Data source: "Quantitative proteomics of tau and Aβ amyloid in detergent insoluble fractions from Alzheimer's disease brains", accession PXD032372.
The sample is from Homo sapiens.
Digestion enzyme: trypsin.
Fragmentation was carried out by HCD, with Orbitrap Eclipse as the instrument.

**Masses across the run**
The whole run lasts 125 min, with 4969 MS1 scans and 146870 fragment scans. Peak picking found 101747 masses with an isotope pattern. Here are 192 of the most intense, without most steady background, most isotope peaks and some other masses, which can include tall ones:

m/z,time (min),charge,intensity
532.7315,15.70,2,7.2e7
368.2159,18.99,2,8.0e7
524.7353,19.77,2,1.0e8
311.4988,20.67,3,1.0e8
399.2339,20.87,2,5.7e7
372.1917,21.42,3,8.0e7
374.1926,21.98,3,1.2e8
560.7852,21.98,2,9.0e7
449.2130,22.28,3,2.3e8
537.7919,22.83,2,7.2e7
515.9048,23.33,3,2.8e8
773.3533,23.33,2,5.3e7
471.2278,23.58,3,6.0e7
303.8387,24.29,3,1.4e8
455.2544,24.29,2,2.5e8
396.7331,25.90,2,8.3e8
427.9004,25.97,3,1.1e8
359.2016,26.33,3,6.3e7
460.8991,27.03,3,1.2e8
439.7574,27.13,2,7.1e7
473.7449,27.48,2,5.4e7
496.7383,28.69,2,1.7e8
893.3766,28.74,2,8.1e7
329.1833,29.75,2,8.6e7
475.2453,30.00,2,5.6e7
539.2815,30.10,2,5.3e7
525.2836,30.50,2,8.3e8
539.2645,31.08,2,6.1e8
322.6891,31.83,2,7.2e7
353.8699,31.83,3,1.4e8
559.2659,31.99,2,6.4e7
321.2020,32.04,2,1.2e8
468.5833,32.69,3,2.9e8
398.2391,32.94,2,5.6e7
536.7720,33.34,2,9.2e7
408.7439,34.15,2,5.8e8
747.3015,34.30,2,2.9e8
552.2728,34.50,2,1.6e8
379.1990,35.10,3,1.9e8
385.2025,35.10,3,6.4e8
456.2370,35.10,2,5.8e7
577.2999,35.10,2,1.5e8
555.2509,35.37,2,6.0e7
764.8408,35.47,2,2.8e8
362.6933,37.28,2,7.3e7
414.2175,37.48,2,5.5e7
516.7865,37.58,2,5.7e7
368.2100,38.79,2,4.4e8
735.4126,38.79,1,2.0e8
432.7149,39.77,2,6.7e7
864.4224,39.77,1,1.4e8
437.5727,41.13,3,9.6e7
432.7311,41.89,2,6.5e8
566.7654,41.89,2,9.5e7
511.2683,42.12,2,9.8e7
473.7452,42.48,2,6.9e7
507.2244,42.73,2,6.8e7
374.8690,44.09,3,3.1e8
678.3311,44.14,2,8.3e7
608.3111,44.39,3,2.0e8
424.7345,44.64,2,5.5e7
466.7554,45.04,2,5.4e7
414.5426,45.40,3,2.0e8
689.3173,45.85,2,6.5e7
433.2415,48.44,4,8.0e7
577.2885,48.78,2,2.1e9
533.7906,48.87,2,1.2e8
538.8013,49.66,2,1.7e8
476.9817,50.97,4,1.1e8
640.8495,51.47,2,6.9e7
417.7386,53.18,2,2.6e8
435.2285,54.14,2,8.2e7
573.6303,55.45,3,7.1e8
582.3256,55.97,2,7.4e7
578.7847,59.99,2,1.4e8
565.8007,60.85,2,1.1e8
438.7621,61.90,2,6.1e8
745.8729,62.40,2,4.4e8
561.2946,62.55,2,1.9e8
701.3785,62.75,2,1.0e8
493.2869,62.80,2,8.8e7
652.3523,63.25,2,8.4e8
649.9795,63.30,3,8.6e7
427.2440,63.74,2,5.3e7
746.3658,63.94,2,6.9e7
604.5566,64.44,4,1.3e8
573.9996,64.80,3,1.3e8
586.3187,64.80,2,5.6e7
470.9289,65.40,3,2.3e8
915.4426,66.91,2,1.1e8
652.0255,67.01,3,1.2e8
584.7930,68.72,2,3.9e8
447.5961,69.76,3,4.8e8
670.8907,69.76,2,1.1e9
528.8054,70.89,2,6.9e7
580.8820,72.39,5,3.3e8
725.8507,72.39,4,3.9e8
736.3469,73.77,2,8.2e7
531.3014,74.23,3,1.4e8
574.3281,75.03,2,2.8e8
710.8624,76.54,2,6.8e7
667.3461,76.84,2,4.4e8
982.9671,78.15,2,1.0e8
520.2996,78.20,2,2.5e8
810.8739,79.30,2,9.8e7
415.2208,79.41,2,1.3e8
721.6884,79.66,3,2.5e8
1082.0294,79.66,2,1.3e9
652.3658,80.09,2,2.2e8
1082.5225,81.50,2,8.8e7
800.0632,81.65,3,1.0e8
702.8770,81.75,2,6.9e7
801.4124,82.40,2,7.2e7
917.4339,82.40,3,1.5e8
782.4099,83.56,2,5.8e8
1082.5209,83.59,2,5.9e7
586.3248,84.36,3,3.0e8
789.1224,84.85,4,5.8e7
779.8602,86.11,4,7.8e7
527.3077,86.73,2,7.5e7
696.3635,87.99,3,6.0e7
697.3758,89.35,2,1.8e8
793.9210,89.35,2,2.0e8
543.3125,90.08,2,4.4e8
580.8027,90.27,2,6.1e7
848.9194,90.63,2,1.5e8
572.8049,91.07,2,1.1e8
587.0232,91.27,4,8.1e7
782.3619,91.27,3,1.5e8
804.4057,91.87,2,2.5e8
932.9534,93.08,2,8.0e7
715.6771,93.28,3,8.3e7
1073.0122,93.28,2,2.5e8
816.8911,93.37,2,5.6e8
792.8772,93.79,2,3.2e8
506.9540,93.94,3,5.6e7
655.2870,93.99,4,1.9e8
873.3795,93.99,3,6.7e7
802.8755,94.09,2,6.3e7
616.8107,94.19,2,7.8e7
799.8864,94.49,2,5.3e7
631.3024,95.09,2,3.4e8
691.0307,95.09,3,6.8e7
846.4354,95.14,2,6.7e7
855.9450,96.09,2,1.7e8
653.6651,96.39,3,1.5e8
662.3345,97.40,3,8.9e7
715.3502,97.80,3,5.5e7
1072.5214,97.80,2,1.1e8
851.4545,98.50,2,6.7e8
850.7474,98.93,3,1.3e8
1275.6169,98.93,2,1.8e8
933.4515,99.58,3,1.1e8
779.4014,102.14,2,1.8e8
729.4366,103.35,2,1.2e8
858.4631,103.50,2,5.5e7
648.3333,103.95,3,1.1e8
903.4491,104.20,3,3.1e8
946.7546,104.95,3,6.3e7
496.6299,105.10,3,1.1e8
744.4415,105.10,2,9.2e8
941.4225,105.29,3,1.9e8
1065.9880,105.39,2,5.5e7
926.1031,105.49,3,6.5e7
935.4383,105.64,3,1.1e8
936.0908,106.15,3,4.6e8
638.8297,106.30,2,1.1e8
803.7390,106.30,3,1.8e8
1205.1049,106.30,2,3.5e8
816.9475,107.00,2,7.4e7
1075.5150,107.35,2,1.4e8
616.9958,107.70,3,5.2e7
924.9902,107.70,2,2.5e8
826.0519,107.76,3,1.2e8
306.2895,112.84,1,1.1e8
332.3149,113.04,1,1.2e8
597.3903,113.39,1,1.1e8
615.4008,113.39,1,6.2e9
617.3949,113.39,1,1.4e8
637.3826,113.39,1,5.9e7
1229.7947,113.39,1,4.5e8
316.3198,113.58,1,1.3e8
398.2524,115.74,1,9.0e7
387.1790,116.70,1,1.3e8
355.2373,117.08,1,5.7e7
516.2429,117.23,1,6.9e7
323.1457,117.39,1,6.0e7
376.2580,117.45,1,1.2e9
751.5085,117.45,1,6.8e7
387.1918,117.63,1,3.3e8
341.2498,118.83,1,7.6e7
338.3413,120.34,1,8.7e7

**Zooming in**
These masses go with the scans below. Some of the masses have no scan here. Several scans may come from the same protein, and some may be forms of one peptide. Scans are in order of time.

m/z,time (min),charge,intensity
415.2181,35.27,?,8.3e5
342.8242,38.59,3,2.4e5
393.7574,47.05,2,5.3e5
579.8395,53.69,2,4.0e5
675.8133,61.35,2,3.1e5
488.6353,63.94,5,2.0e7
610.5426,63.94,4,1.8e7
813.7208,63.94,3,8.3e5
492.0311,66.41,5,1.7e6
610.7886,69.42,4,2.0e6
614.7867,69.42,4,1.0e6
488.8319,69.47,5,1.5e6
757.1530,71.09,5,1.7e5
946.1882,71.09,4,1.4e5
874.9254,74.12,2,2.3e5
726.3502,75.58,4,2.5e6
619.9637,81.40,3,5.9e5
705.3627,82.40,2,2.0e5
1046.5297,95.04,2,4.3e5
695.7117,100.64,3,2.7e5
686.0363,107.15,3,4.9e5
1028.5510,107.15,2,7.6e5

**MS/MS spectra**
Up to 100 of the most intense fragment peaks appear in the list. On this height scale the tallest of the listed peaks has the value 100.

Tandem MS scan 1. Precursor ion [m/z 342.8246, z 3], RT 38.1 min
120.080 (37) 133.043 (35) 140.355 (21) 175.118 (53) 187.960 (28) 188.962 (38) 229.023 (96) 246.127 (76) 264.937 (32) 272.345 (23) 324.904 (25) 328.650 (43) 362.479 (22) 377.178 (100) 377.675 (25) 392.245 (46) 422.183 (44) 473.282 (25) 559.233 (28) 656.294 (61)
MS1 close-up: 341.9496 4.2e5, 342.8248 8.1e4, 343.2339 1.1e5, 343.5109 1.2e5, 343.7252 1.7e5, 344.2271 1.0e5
Matched peaks: y1 +R 175.12; y3 +C[+57.0215]S 422.18; y4 +H 559.23; y5 +P 656.29; y5²⁺ 328.65; y6²⁺ +P 377.18; a1 133.04; a2 246.13
Candidate peptides:
1) C[+57.0215]LPPHC[+57.0215]SR: high
From: Creatine kinase B-type (CKB, P12277)

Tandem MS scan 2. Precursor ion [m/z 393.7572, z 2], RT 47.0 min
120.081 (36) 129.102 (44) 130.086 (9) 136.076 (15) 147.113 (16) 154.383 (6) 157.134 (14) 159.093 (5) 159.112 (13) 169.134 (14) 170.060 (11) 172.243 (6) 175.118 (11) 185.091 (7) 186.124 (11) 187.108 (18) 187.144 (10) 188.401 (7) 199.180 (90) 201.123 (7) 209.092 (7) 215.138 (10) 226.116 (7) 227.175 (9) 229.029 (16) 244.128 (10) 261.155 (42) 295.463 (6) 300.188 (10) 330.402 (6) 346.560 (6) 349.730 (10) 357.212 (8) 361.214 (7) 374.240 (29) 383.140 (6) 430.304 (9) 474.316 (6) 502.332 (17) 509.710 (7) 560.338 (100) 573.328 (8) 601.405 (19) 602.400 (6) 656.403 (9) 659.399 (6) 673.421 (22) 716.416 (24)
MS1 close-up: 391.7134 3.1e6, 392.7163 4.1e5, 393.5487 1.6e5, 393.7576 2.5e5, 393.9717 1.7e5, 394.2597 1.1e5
Matched peaks: y1 +K 147.11; y2 +N 261.16; y3 +L 374.24; y5 +SV 560.34; y6 +I 673.42; b2 +LI 227.18; y1-H2O 129.10; y1-NH3 130.09; y2-NH3 244.13; y3-NH3 357.21; y6-NH3 656.40; a2 199.18; int(SV-CO) 159.11; int(SV) 187.11; int(IS) 201.12
Candidate peptides:
1) LISVLNK: medium
From: HBS1-like protein (HBS1L, Q9Y450), if the peptide is right

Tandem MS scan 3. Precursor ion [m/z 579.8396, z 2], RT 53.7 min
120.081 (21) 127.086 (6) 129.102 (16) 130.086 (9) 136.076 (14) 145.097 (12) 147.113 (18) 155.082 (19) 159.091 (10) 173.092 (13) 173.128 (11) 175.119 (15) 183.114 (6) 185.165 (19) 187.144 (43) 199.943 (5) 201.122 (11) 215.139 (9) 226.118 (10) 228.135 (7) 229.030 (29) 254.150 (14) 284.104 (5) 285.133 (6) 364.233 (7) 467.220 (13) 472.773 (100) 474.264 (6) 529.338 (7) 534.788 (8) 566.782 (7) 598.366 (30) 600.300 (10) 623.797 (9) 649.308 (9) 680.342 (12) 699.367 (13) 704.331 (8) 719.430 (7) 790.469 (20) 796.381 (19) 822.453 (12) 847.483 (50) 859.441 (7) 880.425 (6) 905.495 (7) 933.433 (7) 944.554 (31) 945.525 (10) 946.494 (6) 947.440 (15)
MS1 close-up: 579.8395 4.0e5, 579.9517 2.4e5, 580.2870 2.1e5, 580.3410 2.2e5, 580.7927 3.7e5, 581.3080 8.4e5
Matched peaks: y1 +K 147.11; y7 719.43; y8 +A 790.47; y9 +G 847.48; y10 +P 944.55; y10²⁺ 472.77; b2 +TL 215.14; y1-H2O 129.10; y1-NH3 130.09; a2 187.14; int(PGA) 226.12
Candidate peptides:
1) TLPGASSSLVVK: fairly high
From: CUGBP Elav-like family member 3 (CELF3, Q5SZQ8)

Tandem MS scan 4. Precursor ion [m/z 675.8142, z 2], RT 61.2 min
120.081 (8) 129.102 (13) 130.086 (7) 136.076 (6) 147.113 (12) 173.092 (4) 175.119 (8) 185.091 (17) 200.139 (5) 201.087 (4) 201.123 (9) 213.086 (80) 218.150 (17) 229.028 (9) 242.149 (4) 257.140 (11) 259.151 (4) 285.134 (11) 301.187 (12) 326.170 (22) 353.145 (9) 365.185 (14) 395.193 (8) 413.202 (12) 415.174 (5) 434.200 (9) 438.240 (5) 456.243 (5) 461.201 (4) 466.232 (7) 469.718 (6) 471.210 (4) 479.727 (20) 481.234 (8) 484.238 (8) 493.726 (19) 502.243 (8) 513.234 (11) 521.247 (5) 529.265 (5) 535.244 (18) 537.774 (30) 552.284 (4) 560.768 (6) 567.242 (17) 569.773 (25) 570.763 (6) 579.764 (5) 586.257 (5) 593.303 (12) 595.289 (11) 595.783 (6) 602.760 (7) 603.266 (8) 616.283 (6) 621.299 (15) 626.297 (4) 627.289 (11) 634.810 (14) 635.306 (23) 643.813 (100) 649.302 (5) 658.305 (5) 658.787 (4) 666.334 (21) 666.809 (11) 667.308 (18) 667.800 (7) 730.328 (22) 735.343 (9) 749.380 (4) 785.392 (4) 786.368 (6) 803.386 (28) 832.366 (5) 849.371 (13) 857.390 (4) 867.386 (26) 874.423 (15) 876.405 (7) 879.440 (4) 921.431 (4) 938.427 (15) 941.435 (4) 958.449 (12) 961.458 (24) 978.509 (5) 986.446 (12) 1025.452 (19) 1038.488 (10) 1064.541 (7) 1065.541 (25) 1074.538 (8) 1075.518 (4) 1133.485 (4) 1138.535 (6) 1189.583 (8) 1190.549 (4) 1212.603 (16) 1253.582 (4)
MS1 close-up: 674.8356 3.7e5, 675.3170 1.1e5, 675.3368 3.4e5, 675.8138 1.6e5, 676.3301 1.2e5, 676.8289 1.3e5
Matched peaks: y1 +K 147.11; y2 +A 218.15; y3 +M[+15.9949] 365.19; y4 +H 502.24; y5 +N 616.28; y6 +N 730.33; y7 +H 867.39; y7²⁺ 434.20; y8 +A 938.43; y8²⁺ 469.72; y9 +S 1025.45; y9²⁺ 513.23; y10 +L 1138.54; y10²⁺ 569.77; y11 +D 1253.58; y11²⁺ 627.29; b2 +PD 213.09; b3 +L 326.17; b4 +S 413.20; b5 +A 484.24; b6 +H 621.30; b7 +N 735.34; b8 +N 849.37; b9 +H 986.45; b9²⁺ 493.73; b10 +M[+15.9949] 1133.49; b10²⁺ 567.24; b11²⁺ +A 602.76; y1-H2O 129.10; y1-NH3 130.09; y2-H2O 200.14; y2-NH3 201.12; y3-CH4SO 301.19; y5-CH4SO 552.28; y6-CH4SO 666.33; y7-CH4SO 803.39; y8-CH4SO 874.42; y8-NH3²⁺ 461.20; y9-CH4SO 961.46; y9-CH4SO²⁺ 481.23; y10-CH4SO 1074.54; y10-CH4SO²⁺ 537.77; y10-H2O²⁺ 560.77; y11-CH4SO²⁺ 595.29; b4-H2O 395.19; b5-H2O 466.23; b8-NH3 832.37; a2 185.09; a5 456.24; a6 593.30; a9 958.45; prec-CH4SO²⁺ 643.81; prec-H2O²⁺ 666.81; prec-NH3²⁺ 667.31; b11²⁺ isotope 603.27
Candidate peptides:
1) PDLSAHNNHM[+15.9949]AK: high
From: Creatine kinase B-type (CKB, P12277)

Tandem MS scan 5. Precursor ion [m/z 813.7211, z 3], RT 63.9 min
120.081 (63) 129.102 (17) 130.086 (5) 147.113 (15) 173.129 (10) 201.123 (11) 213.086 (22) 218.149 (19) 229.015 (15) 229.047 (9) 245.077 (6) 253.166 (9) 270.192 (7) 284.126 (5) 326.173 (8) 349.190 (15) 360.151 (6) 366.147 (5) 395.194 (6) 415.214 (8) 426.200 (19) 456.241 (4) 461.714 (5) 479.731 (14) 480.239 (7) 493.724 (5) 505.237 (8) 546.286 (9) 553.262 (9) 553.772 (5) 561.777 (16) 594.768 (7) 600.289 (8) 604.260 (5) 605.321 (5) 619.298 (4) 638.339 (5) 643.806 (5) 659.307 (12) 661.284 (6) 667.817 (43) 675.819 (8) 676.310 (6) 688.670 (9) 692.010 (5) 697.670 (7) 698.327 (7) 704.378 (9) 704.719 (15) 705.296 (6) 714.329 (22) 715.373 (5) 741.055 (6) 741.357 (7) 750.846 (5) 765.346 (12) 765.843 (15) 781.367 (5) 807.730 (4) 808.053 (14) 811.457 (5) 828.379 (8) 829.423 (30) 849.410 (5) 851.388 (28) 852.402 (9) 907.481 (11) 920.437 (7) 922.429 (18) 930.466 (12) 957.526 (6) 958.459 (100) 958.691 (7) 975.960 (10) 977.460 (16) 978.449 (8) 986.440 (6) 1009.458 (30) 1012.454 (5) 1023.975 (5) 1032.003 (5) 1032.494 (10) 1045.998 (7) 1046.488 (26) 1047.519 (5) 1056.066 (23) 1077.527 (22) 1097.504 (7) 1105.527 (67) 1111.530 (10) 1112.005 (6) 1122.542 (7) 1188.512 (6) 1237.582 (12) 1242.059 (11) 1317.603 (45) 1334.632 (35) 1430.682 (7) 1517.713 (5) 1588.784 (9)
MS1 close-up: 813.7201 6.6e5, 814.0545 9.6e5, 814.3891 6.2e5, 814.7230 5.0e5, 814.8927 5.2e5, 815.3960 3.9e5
Matched peaks: y1 +K 147.11; y2 +A 218.15; y3 +M 349.19; y5 +NH 600.29; y6 +N 714.33; y7 +H 851.39; y7²⁺ 426.20; y8 +A 922.43; y8²⁺ 461.71; y9 +S 1009.46; y9²⁺ 505.24; y10 +L 1122.54; y10²⁺ 561.78; y11 +D 1237.58; y11²⁺ 619.30; y12 +P 1334.63; y12²⁺ 667.82; y13²⁺ +F 741.36; b2 +LR 270.19; b7 829.42; b7²⁺ 415.21; b8 +E 958.46; b8²⁺ 479.73; b9 +F 1105.53; b9²⁺ 553.26; b11 +PD 1317.60; b11²⁺ 659.31; b12 +L 1430.68; b13 +S 1517.71; b14 +A 1588.78; b16²⁺ +HN 920.44; b17²⁺ +N 977.46; b18²⁺ +H 1046.00; y1-H2O 129.10; y1-NH3 130.09; y2-NH3 201.12; b2-NH3 253.17; b13-NH3²⁺ 750.85; a8 930.47; a9 1077.53; prec-H2O³⁺ 807.73; prec-NH3³⁺ 808.05; int(PD) 213.09; int(ED) 245.08; int(PDL) 326.17; immonium F 120.08
Candidate peptides:
1) LRFPAEDEFPDLSAHNNHMAK: high
From: Creatine kinase B-type (CKB, P12277)

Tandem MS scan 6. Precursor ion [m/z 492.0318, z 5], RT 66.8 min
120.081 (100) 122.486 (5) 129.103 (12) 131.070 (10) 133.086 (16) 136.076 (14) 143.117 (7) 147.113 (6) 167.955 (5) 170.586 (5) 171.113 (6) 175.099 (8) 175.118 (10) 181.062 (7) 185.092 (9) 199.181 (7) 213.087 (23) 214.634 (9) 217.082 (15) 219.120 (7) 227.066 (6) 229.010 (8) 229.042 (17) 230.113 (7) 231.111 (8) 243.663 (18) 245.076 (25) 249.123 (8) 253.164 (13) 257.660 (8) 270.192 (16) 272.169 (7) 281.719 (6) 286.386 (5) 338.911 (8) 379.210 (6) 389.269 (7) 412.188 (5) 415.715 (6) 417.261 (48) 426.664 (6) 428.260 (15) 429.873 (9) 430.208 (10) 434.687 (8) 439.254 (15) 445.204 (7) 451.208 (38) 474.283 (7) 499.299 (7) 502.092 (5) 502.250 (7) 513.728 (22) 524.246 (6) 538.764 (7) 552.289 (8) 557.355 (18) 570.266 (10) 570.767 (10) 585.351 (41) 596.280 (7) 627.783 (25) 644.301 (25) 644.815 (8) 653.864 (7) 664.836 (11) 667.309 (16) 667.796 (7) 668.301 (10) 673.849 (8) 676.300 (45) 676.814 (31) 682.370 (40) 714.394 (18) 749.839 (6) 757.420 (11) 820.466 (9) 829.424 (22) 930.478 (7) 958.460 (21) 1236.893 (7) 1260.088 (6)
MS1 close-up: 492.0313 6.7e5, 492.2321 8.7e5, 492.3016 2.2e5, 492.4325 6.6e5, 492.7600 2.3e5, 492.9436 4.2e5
Against scan 5, the neutral mass is about 16.98 Da heavier. Recurring here: scan 5's b2, b7, b8 and y1. Moved by the same mass, divided by the ion's charge: that scan's y7²⁺ to 434.69, y9²⁺ to 513.73, y10²⁺ to 570.27, y11²⁺ to 627.78, y12²⁺ to 676.30.
Matched peaks: y1 +K 147.11; y4 +HM[+15.9949]A 502.25; y7²⁺ +HNN[+0.9840] 434.69; y9²⁺ +SA 513.73; y10²⁺ +L 570.27; y11²⁺ +D 627.78; y12²⁺ +P 676.30; y12³⁺ 451.21; y13²⁺ +F 749.84; b2 +LR 270.19; b3 +F 417.26; b4²⁺ +P 257.66; b5 +A 585.35; b6 +E 714.39; b7 +D 829.42; b8 +E 958.46; y1-H2O 129.10; y12-H2O²⁺ 667.31; y12-NH3²⁺ 667.80; b2-NH3 253.16; a3 389.27; a5 557.36; int(PD-CO) 185.09; int(PD) 213.09; int(ED-CO) 217.08; int(ED-H2O) 227.07; int(ED) 245.08; immonium F 120.08; y10²⁺ isotope 570.77; y12-NH3²⁺ isotope 668.30
Candidate peptides:
1) LRFPAEDEFPDLSAHNN[+0.9840]HM[+15.9949]AK: low
2) LRFPAEDEFPDLSAHN[+0.9840]NHM[+15.9949]AK: low
Too few site-determining ions to place the modification firmly.
From: Creatine kinase B-type (CKB, P12277)

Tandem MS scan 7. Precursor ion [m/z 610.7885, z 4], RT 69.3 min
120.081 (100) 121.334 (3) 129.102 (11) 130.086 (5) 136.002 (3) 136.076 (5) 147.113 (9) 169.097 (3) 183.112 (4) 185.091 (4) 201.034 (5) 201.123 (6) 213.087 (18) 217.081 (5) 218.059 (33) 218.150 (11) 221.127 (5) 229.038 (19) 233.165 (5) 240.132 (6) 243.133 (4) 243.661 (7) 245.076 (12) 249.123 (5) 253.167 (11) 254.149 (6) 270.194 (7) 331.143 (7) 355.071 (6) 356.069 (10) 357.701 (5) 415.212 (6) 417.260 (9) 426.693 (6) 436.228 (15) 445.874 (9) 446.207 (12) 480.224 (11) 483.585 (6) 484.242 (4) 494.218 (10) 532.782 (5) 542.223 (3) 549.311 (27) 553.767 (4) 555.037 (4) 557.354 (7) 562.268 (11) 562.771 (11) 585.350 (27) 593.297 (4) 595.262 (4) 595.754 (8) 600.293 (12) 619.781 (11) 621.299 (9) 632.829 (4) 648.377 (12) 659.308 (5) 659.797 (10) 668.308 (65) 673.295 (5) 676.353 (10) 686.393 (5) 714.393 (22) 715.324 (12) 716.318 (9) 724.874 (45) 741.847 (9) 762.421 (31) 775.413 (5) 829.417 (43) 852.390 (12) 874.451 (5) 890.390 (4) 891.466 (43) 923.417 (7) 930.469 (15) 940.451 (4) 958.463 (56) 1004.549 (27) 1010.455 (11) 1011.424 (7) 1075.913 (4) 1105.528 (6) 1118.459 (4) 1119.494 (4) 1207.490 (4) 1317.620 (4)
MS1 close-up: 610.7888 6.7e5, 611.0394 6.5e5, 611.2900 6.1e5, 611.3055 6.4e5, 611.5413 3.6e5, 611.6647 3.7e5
Relative to scan 5, this peptide measures about 0.98 Da heavier. Shared peaks include scan 5's b7²⁺, b8, b9, b11, b11²⁺, y1, y2 and y5. Moved by the same mass, divided by the ion's charge: scan 5's y6 to 715.32, y7 to 852.39, y7²⁺ to 426.69, y8 to 923.42, y9 to 1010.46.
Matched peaks: y1 +K 147.11; y2 +A 218.15; y5 +NHM 600.29; y6 +N[+0.9840] 715.32; y7 +H 852.39; y7²⁺ 426.69; y8 +A 923.42; y9 +S 1010.46; y10²⁺ +L 562.27; y11²⁺ +D 619.78; y12²⁺ +P 668.31; y12³⁺ 445.87; y13²⁺ +F 741.85; b2 +LR 270.19; b3 +F 417.26; b5 +PA 585.35; b6 +E 714.39; b6²⁺ 357.70; b7 +D 829.42; b7²⁺ 415.21; b8 +E 958.46; b9 +F 1105.53; b11 +PD 1317.62; b11²⁺ 659.31; y1-H2O 129.10; y1-NH3 130.09; y2-NH3 201.12; y12-NH3²⁺ 659.80; b2-NH3 253.17; b8-H2O 940.45; a5 557.35; a8 930.47; int(PA) 169.10; int(PD-CO) 185.09; int(PD) 213.09; int(ED-CO) 217.08; int(ED) 245.08; int(PDLSA) 484.24; int(PDLSAH) 621.30; immonium F 120.08; y12³⁺ isotope 446.21; y10²⁺ isotope 562.77
Candidate peptides:
1) LRFPAEDEFPDLSAHN[+0.9840]NHMAK: fairly high
From: Creatine kinase B-type (CKB, P12277)

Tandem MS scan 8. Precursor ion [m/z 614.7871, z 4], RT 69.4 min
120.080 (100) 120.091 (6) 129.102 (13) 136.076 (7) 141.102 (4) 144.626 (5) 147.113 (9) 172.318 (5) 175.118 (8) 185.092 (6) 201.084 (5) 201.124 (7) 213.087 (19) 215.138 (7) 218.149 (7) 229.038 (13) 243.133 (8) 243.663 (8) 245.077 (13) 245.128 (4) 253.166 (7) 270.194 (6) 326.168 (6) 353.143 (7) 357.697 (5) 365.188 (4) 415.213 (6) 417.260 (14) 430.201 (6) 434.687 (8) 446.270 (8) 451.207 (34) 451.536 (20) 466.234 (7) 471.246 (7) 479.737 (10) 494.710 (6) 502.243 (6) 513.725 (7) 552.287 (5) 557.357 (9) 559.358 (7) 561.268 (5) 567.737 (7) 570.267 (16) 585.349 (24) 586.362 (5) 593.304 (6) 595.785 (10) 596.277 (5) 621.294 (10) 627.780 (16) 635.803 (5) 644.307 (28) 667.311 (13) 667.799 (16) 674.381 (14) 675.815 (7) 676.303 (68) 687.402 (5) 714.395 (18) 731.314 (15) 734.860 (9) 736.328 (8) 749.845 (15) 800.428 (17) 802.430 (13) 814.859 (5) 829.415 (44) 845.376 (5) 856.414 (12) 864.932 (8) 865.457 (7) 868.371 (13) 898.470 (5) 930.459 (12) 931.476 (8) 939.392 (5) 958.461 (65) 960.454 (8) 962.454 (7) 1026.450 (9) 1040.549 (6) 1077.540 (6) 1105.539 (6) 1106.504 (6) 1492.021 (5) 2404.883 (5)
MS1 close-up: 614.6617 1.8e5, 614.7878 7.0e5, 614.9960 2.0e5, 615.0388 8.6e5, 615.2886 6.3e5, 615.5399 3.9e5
Relative to scan 7, the neutral mass is about 15.99 Da heavier. Recurring here: scan 7's b6, b6²⁺, b7, b7²⁺, b8, b9, y1 and y2. Moved by the same mass, divided by the ion's charge: that scan's y6 to 731.31, y7 to 868.37, y7²⁺ to 434.69, y8 to 939.39, y9 to 1026.45.
Matched peaks: y1 +K 147.11; y2 +A 218.15; y3 +M[+15.9949] 365.19; y4 +H 502.24; y6 +NN[+0.9840] 731.31; y7 +H 868.37; y7²⁺ 434.69; y8 +A 939.39; y9 +S 1026.45; y9²⁺ 513.73; y10²⁺ +L 570.27; y11²⁺ +D 627.78; y12²⁺ +P 676.30; y12³⁺ 451.21; y13²⁺ +F 749.85; b2 +LR 270.19; b3 +F 417.26; b5 +PA 585.35; b6 +E 714.40; b6²⁺ 357.70; b7 +D 829.42; b7²⁺ 415.21; b8 +E 958.46; b8²⁺ 479.74; b9 +F 1105.54; y1-H2O 129.10; y2-NH3 201.12; y10-H2O²⁺ 561.27; y12-CH4SO²⁺ 644.31; y12-H2O²⁺ 667.31; y12-NH3²⁺ 667.80; b2-NH3 253.17; a5 557.36; a9 1077.54; int(PD-CO) 185.09; int(PD) 213.09; int(ED) 245.08; int(FP) 245.13; int(PDL) 326.17; immonium F 120.08
Candidate peptides:
1) LRFPAEDEFPDLSAHNN[+0.9840]HM[+15.9949]AK: low
2) LRFPAEDEFPDLSAHN[+0.9840]NHM[+15.9949]AK: low
Too few site-determining ions to place the modification firmly.
From: Creatine kinase B-type (CKB, P12277)

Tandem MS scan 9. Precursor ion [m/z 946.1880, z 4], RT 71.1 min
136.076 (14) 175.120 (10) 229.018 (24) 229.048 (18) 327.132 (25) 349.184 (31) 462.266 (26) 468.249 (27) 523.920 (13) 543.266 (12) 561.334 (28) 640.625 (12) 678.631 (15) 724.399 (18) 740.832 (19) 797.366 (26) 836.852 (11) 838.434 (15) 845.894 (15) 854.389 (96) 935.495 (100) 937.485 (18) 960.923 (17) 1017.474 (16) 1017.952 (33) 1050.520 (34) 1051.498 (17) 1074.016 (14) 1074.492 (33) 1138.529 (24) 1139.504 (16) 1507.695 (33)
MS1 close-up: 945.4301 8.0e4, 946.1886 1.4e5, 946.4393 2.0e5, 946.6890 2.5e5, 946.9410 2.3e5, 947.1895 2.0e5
Matched peaks: y1 +R 175.12; y3 +SS 349.18; y4 +L 462.27; y5 +V 561.33; y6 +Y 724.40; y7 +N 838.43; y8 +P 935.50; y8²⁺ 468.25; y9 +D 1050.52; y14 1507.70; b5 543.27; b13²⁺ 740.83; b14²⁺ +L 797.37; b15²⁺ +N 854.39; b17³⁺ +PD 640.63; b18³⁺ +N 678.63; b29³⁺ 1074.49; int(NPD) 327.13; immonium Y 136.08
Candidate peptides:
1) HGGYKPSDEHK[+27.9949]TDLNPDNLQGGDDLDPNYVLSSR: very low
2) HGGYKPS[+27.9949]DEHKTDLNPDNLQGGDDLDPNYVLSSR: very low
Too few site-determining ions to place the modification firmly.
From: Creatine kinase B-type (CKB, P12277), if the peptide is right

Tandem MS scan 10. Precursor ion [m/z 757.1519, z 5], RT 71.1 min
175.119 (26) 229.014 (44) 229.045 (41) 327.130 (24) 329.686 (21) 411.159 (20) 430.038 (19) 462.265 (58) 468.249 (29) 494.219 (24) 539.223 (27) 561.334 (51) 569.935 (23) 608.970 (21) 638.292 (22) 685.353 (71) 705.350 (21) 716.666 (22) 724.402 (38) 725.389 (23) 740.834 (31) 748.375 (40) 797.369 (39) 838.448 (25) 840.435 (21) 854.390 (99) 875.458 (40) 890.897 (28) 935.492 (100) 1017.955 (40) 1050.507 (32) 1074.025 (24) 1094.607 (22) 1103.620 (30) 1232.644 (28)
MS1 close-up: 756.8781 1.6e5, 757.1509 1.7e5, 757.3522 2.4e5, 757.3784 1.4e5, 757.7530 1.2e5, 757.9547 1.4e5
Matched peaks: y1 +R 175.12; y4 +LSS 462.27; y5 +V 561.33; y6 +Y 724.40; y7 +N 838.45; y8 +P 935.49; y8²⁺ 468.25; y9 +D 1050.51; b13²⁺ 740.83; b13³⁺ 494.22; b14²⁺ +L 797.37; b15²⁺ +N 854.39; b15³⁺ 569.94; int(NPD) 327.13
Candidate peptides:
1) HGGYKPSDEHK[+27.9949]TDLNPDNLQGGDDLDPNYVLSSR: very low
2) [+27.9949]-HGGYKPSDEHKTDLNPDNLQGGDDLDPNYVLSSR: very low
3) HGGYK[+27.9949]PSDEHKTDLNPDNLQGGDDLDPNYVLSSR: very low
Too few site-determining ions to place the modification firmly.
From: Creatine kinase B-type (CKB, P12277), if the peptide is right

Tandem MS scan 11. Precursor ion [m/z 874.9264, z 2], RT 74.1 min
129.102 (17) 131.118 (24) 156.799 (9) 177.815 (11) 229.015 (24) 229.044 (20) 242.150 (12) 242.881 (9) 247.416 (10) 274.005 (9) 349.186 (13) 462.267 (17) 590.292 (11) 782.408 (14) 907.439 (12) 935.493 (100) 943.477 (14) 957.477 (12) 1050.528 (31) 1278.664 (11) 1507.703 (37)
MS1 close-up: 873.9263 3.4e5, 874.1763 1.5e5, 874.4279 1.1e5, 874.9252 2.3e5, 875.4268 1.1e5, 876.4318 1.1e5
Matched peaks: y3 +SSR 349.19; y4 +L 462.27; y8 935.49; y9 +D 1050.53; y14 1507.70; b2 +LQ 242.15
Candidate peptides:
1) LQGGDDLDPNYVLSSR: fairly high
From: Creatine kinase B-type (CKB, P12277)

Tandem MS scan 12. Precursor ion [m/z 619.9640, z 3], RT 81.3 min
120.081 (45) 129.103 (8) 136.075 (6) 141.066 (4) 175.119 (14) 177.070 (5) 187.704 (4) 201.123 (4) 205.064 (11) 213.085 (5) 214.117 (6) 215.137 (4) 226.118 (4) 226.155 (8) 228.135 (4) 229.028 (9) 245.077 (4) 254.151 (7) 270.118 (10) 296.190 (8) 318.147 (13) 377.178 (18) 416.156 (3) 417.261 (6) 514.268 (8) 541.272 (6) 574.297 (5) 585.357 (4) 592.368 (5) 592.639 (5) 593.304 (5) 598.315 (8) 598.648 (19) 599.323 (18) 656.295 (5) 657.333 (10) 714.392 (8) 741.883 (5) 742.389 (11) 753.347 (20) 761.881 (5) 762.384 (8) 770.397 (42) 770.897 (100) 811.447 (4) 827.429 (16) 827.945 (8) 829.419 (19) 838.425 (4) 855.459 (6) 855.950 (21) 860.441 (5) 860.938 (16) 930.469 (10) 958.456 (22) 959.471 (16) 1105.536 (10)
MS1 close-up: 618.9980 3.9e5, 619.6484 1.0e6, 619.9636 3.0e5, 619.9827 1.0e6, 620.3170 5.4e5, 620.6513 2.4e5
Relative to scan 5, the neutral mass is about 581.27 Da lighter. Recurring here: that scan's b7, b8 and b9. Shifted by that mass, divided by the ion's charge: scan 5's y7 to 270.12 (y2 here), y10 to 541.27 (y5 here), y11 to 656.30 (y6 here), y12 to 753.35 (y7 here), y12²⁺ to 377.18 (y7²⁺ here).
Matched peaks: y2 +HN 270.12; y5 +LSA 541.27; y6 +D 656.30; y7 +P 753.35; y7²⁺ 377.18; b3 +LRF 417.26; b5 +PA 585.36; b6 +E 714.39; b7 +D 829.42; b8 +E 958.46; b9 +F 1105.54; a8 930.47; immonium F 120.08
Candidate peptides:
1) LRFPAEDEFPDLSAHN: high
From: Creatine kinase B-type (CKB, P12277)

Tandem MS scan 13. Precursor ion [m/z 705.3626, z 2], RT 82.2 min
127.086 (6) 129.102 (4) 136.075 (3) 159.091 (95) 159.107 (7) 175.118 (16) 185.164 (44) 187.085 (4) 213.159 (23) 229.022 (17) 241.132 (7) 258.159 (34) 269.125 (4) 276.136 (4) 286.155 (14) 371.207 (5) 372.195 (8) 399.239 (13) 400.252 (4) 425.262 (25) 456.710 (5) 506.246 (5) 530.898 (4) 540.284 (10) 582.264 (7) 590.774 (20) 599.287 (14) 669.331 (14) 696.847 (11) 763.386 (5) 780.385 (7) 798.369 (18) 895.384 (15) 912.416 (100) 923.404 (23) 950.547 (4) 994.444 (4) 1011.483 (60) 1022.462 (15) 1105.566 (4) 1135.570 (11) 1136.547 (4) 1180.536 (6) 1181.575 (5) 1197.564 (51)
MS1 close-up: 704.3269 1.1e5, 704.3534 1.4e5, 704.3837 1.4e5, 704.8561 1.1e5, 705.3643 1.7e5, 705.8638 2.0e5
Matched peaks: y1 +R 175.12; y3 +HL 425.26; y4 +D 540.28; y5 +E 669.33; y6 +E 798.37; y7 +N 912.42; y7²⁺ 456.71; y8 +V 1011.48; y8²⁺ 506.25; y9 +W 1197.56; y9²⁺ 599.29; b2 +LV 213.16; b3 +W 399.24; y7-NH3 895.38; y9-NH3 1180.54; y9-NH3²⁺ 590.77; a2 185.16; prec-NH3²⁺ 696.85; int(VW-CO) 258.16; int(VW) 286.16; immonium W 159.09
Candidate peptides:
1) LVWVNEEDHLR: high
From: Creatine kinase B-type (CKB, P12277) (or a close relative)

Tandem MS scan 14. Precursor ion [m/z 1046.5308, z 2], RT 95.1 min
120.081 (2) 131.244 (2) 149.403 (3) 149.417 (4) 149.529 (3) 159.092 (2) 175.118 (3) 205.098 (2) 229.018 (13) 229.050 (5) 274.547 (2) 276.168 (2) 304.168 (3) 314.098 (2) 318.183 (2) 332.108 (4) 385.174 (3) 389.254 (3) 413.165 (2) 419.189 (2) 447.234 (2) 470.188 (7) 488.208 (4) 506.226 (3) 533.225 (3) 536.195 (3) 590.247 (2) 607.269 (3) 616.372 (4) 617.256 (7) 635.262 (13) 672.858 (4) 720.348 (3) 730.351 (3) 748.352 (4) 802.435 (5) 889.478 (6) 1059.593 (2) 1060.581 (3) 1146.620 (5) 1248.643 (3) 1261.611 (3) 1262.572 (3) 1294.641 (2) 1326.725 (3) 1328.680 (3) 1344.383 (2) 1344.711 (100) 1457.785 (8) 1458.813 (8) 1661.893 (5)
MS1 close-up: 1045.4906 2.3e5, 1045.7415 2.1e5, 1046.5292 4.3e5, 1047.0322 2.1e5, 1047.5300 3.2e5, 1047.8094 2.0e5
Matched peaks: y1 +R 175.12; y2 +T 276.17; y3 +I 389.25; y5 +NL 616.37; y7 +GE 802.44; y8 +S 889.48; y10 +GL 1059.59; y11 +S 1146.62; y13 +PT 1344.71; y13²⁺ 672.86; y14 +I 1457.79; y16 +GF 1661.89; b3 +ESD 332.11; b5 +VG 488.21; b6 +F 635.26; b7 +I 748.35; y13-H2O 1326.73; b3-H2O 314.10; b4-H2O 413.17; b5-H2O 470.19; b6-H2O 617.26; b7-H2O 730.35; a6 607.27; int(GF) 205.10; int(GFI) 318.18; int(DVGF) 419.19; immonium F 120.08
Candidate peptides:
1) ESDVGFIPTSGLSGENLITR: high
From: HBS1-like protein (HBS1L, Q9Y450)

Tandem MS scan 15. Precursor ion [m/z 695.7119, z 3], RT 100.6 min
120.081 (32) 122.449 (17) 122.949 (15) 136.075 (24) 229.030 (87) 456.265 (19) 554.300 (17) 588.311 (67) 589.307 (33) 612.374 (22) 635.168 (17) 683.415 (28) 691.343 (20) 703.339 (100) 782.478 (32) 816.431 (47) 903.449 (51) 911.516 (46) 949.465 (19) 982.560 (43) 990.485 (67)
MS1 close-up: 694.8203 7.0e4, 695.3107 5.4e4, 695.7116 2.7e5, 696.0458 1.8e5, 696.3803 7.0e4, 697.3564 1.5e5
Matched peaks: y6 588.31; y7 +D 703.34; y8 +L 816.43; y9 +S 903.45; y10 +S 990.49; b5 612.37; b6 +A 683.42; b7 +V 782.48; b8 +E 911.52; b8²⁺ 456.27; b9 +A 982.56
Candidate peptides:
1) AIEK[+57.0215]LAVEALSSLDGDLAGR: very low
2) [+57.0215]-AIEKLAVEALSSLDGDLAGR: very low
3) AIE[+57.0215]KLAVEALSSLDGDLAGR: very low
Too few site-determining ions to place the modification firmly.
From: Creatine kinase B-type (CKB, P12277), if the peptide is right

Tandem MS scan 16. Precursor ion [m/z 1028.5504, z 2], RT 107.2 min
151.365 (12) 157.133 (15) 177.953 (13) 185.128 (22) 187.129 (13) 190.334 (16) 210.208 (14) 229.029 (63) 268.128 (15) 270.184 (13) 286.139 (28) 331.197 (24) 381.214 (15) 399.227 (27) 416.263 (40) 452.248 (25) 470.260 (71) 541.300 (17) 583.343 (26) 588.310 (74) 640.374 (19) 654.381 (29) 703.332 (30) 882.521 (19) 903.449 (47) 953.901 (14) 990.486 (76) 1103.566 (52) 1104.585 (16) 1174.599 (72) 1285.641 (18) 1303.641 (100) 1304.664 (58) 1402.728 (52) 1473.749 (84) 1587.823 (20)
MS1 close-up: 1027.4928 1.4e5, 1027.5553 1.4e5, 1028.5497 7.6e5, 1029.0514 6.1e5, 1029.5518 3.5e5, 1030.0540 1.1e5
Matched peaks: y4 416.26; y6 +GD 588.31; y7 +D 703.33; y9 +SL 903.45; y10 +S 990.49; y11 +L 1103.57; y12 +A 1174.60; y13 +E 1303.64; y14 +V 1402.73; y15 +A 1473.75; b2 +AI 185.13; b4 +EK[+27.9949] 470.26; b5 +L 583.34; b6 +A 654.38; y13-H2O 1285.64; b4-H2O 452.25; a2 157.13; int(EK[+27.9949]-H2O) 268.13; int(EK[+27.9949]) 286.14
Candidate peptides:
1) AIEK[+27.9949]LAVEALSSLDGDLAGR: fairly high
From: Creatine kinase B-type (CKB, P12277)

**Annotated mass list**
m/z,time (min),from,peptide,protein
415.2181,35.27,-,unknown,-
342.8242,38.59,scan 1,C[+57.0215]LPPHC[+57.0215]SR,CKB
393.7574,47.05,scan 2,LISVLNK (uncertain),"HBS1L, if the peptide is right"
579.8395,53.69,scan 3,TLPGASSSLVVK,CELF3
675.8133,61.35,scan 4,PDLSAHNNHM[+15.9949]AK,CKB
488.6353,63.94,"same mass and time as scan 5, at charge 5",LRFPAEDEFPDLSAHNNHMAK,CKB
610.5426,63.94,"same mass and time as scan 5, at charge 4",LRFPAEDEFPDLSAHNNHMAK,CKB
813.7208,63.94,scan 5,LRFPAEDEFPDLSAHNNHMAK,CKB
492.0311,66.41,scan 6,LRFPAEDEFPDLSAHNN[+0.9840]HM[+15.9949]AK (site uncertain),CKB
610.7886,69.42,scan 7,LRFPAEDEFPDLSAHN[+0.9840]NHMAK,CKB
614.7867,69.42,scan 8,LRFPAEDEFPDLSAHNN[+0.9840]HM[+15.9949]AK (site uncertain),CKB
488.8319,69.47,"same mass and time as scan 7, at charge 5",LRFPAEDEFPDLSAHN[+0.9840]NHMAK,CKB
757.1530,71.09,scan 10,HGGYKPSDEHK[+27.9949]TDLNPDNLQGGDDLDPNYVLSSR (only a guess),"CKB, if the peptide is right"
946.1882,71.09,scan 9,HGGYKPSDEHK[+27.9949]TDLNPDNLQGGDDLDPNYVLSSR (only a guess),"CKB, if the peptide is right"
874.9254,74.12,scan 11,LQGGDDLDPNYVLSSR,CKB
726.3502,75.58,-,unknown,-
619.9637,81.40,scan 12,LRFPAEDEFPDLSAHN,CKB
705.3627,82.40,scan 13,LVWVNEEDHLR,CKB (or a close relative)
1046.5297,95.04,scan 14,ESDVGFIPTSGLSGENLITR,HBS1L
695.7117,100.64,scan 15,AIEK[+57.0215]LAVEALSSLDGDLAGR (only a guess),"CKB, if the peptide is right"
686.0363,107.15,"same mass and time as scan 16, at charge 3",AIEK[+27.9949]LAVEALSSLDGDLAGR,CKB
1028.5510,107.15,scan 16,AIEK[+27.9949]LAVEALSSLDGDLAGR,CKB

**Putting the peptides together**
- Scans 1, 4, 5, 6, 7, 8, 11, 12, 13 and 16: 7 peptides of Creatine kinase B-type (CKB, P12277). These scans cover residues 12-32, 115-130, 141-148, 153-172 and 226-236 of its 381 residues. 1 of the peptides could also come from a close relative. Scans 9, 10 and 15 may belong here too.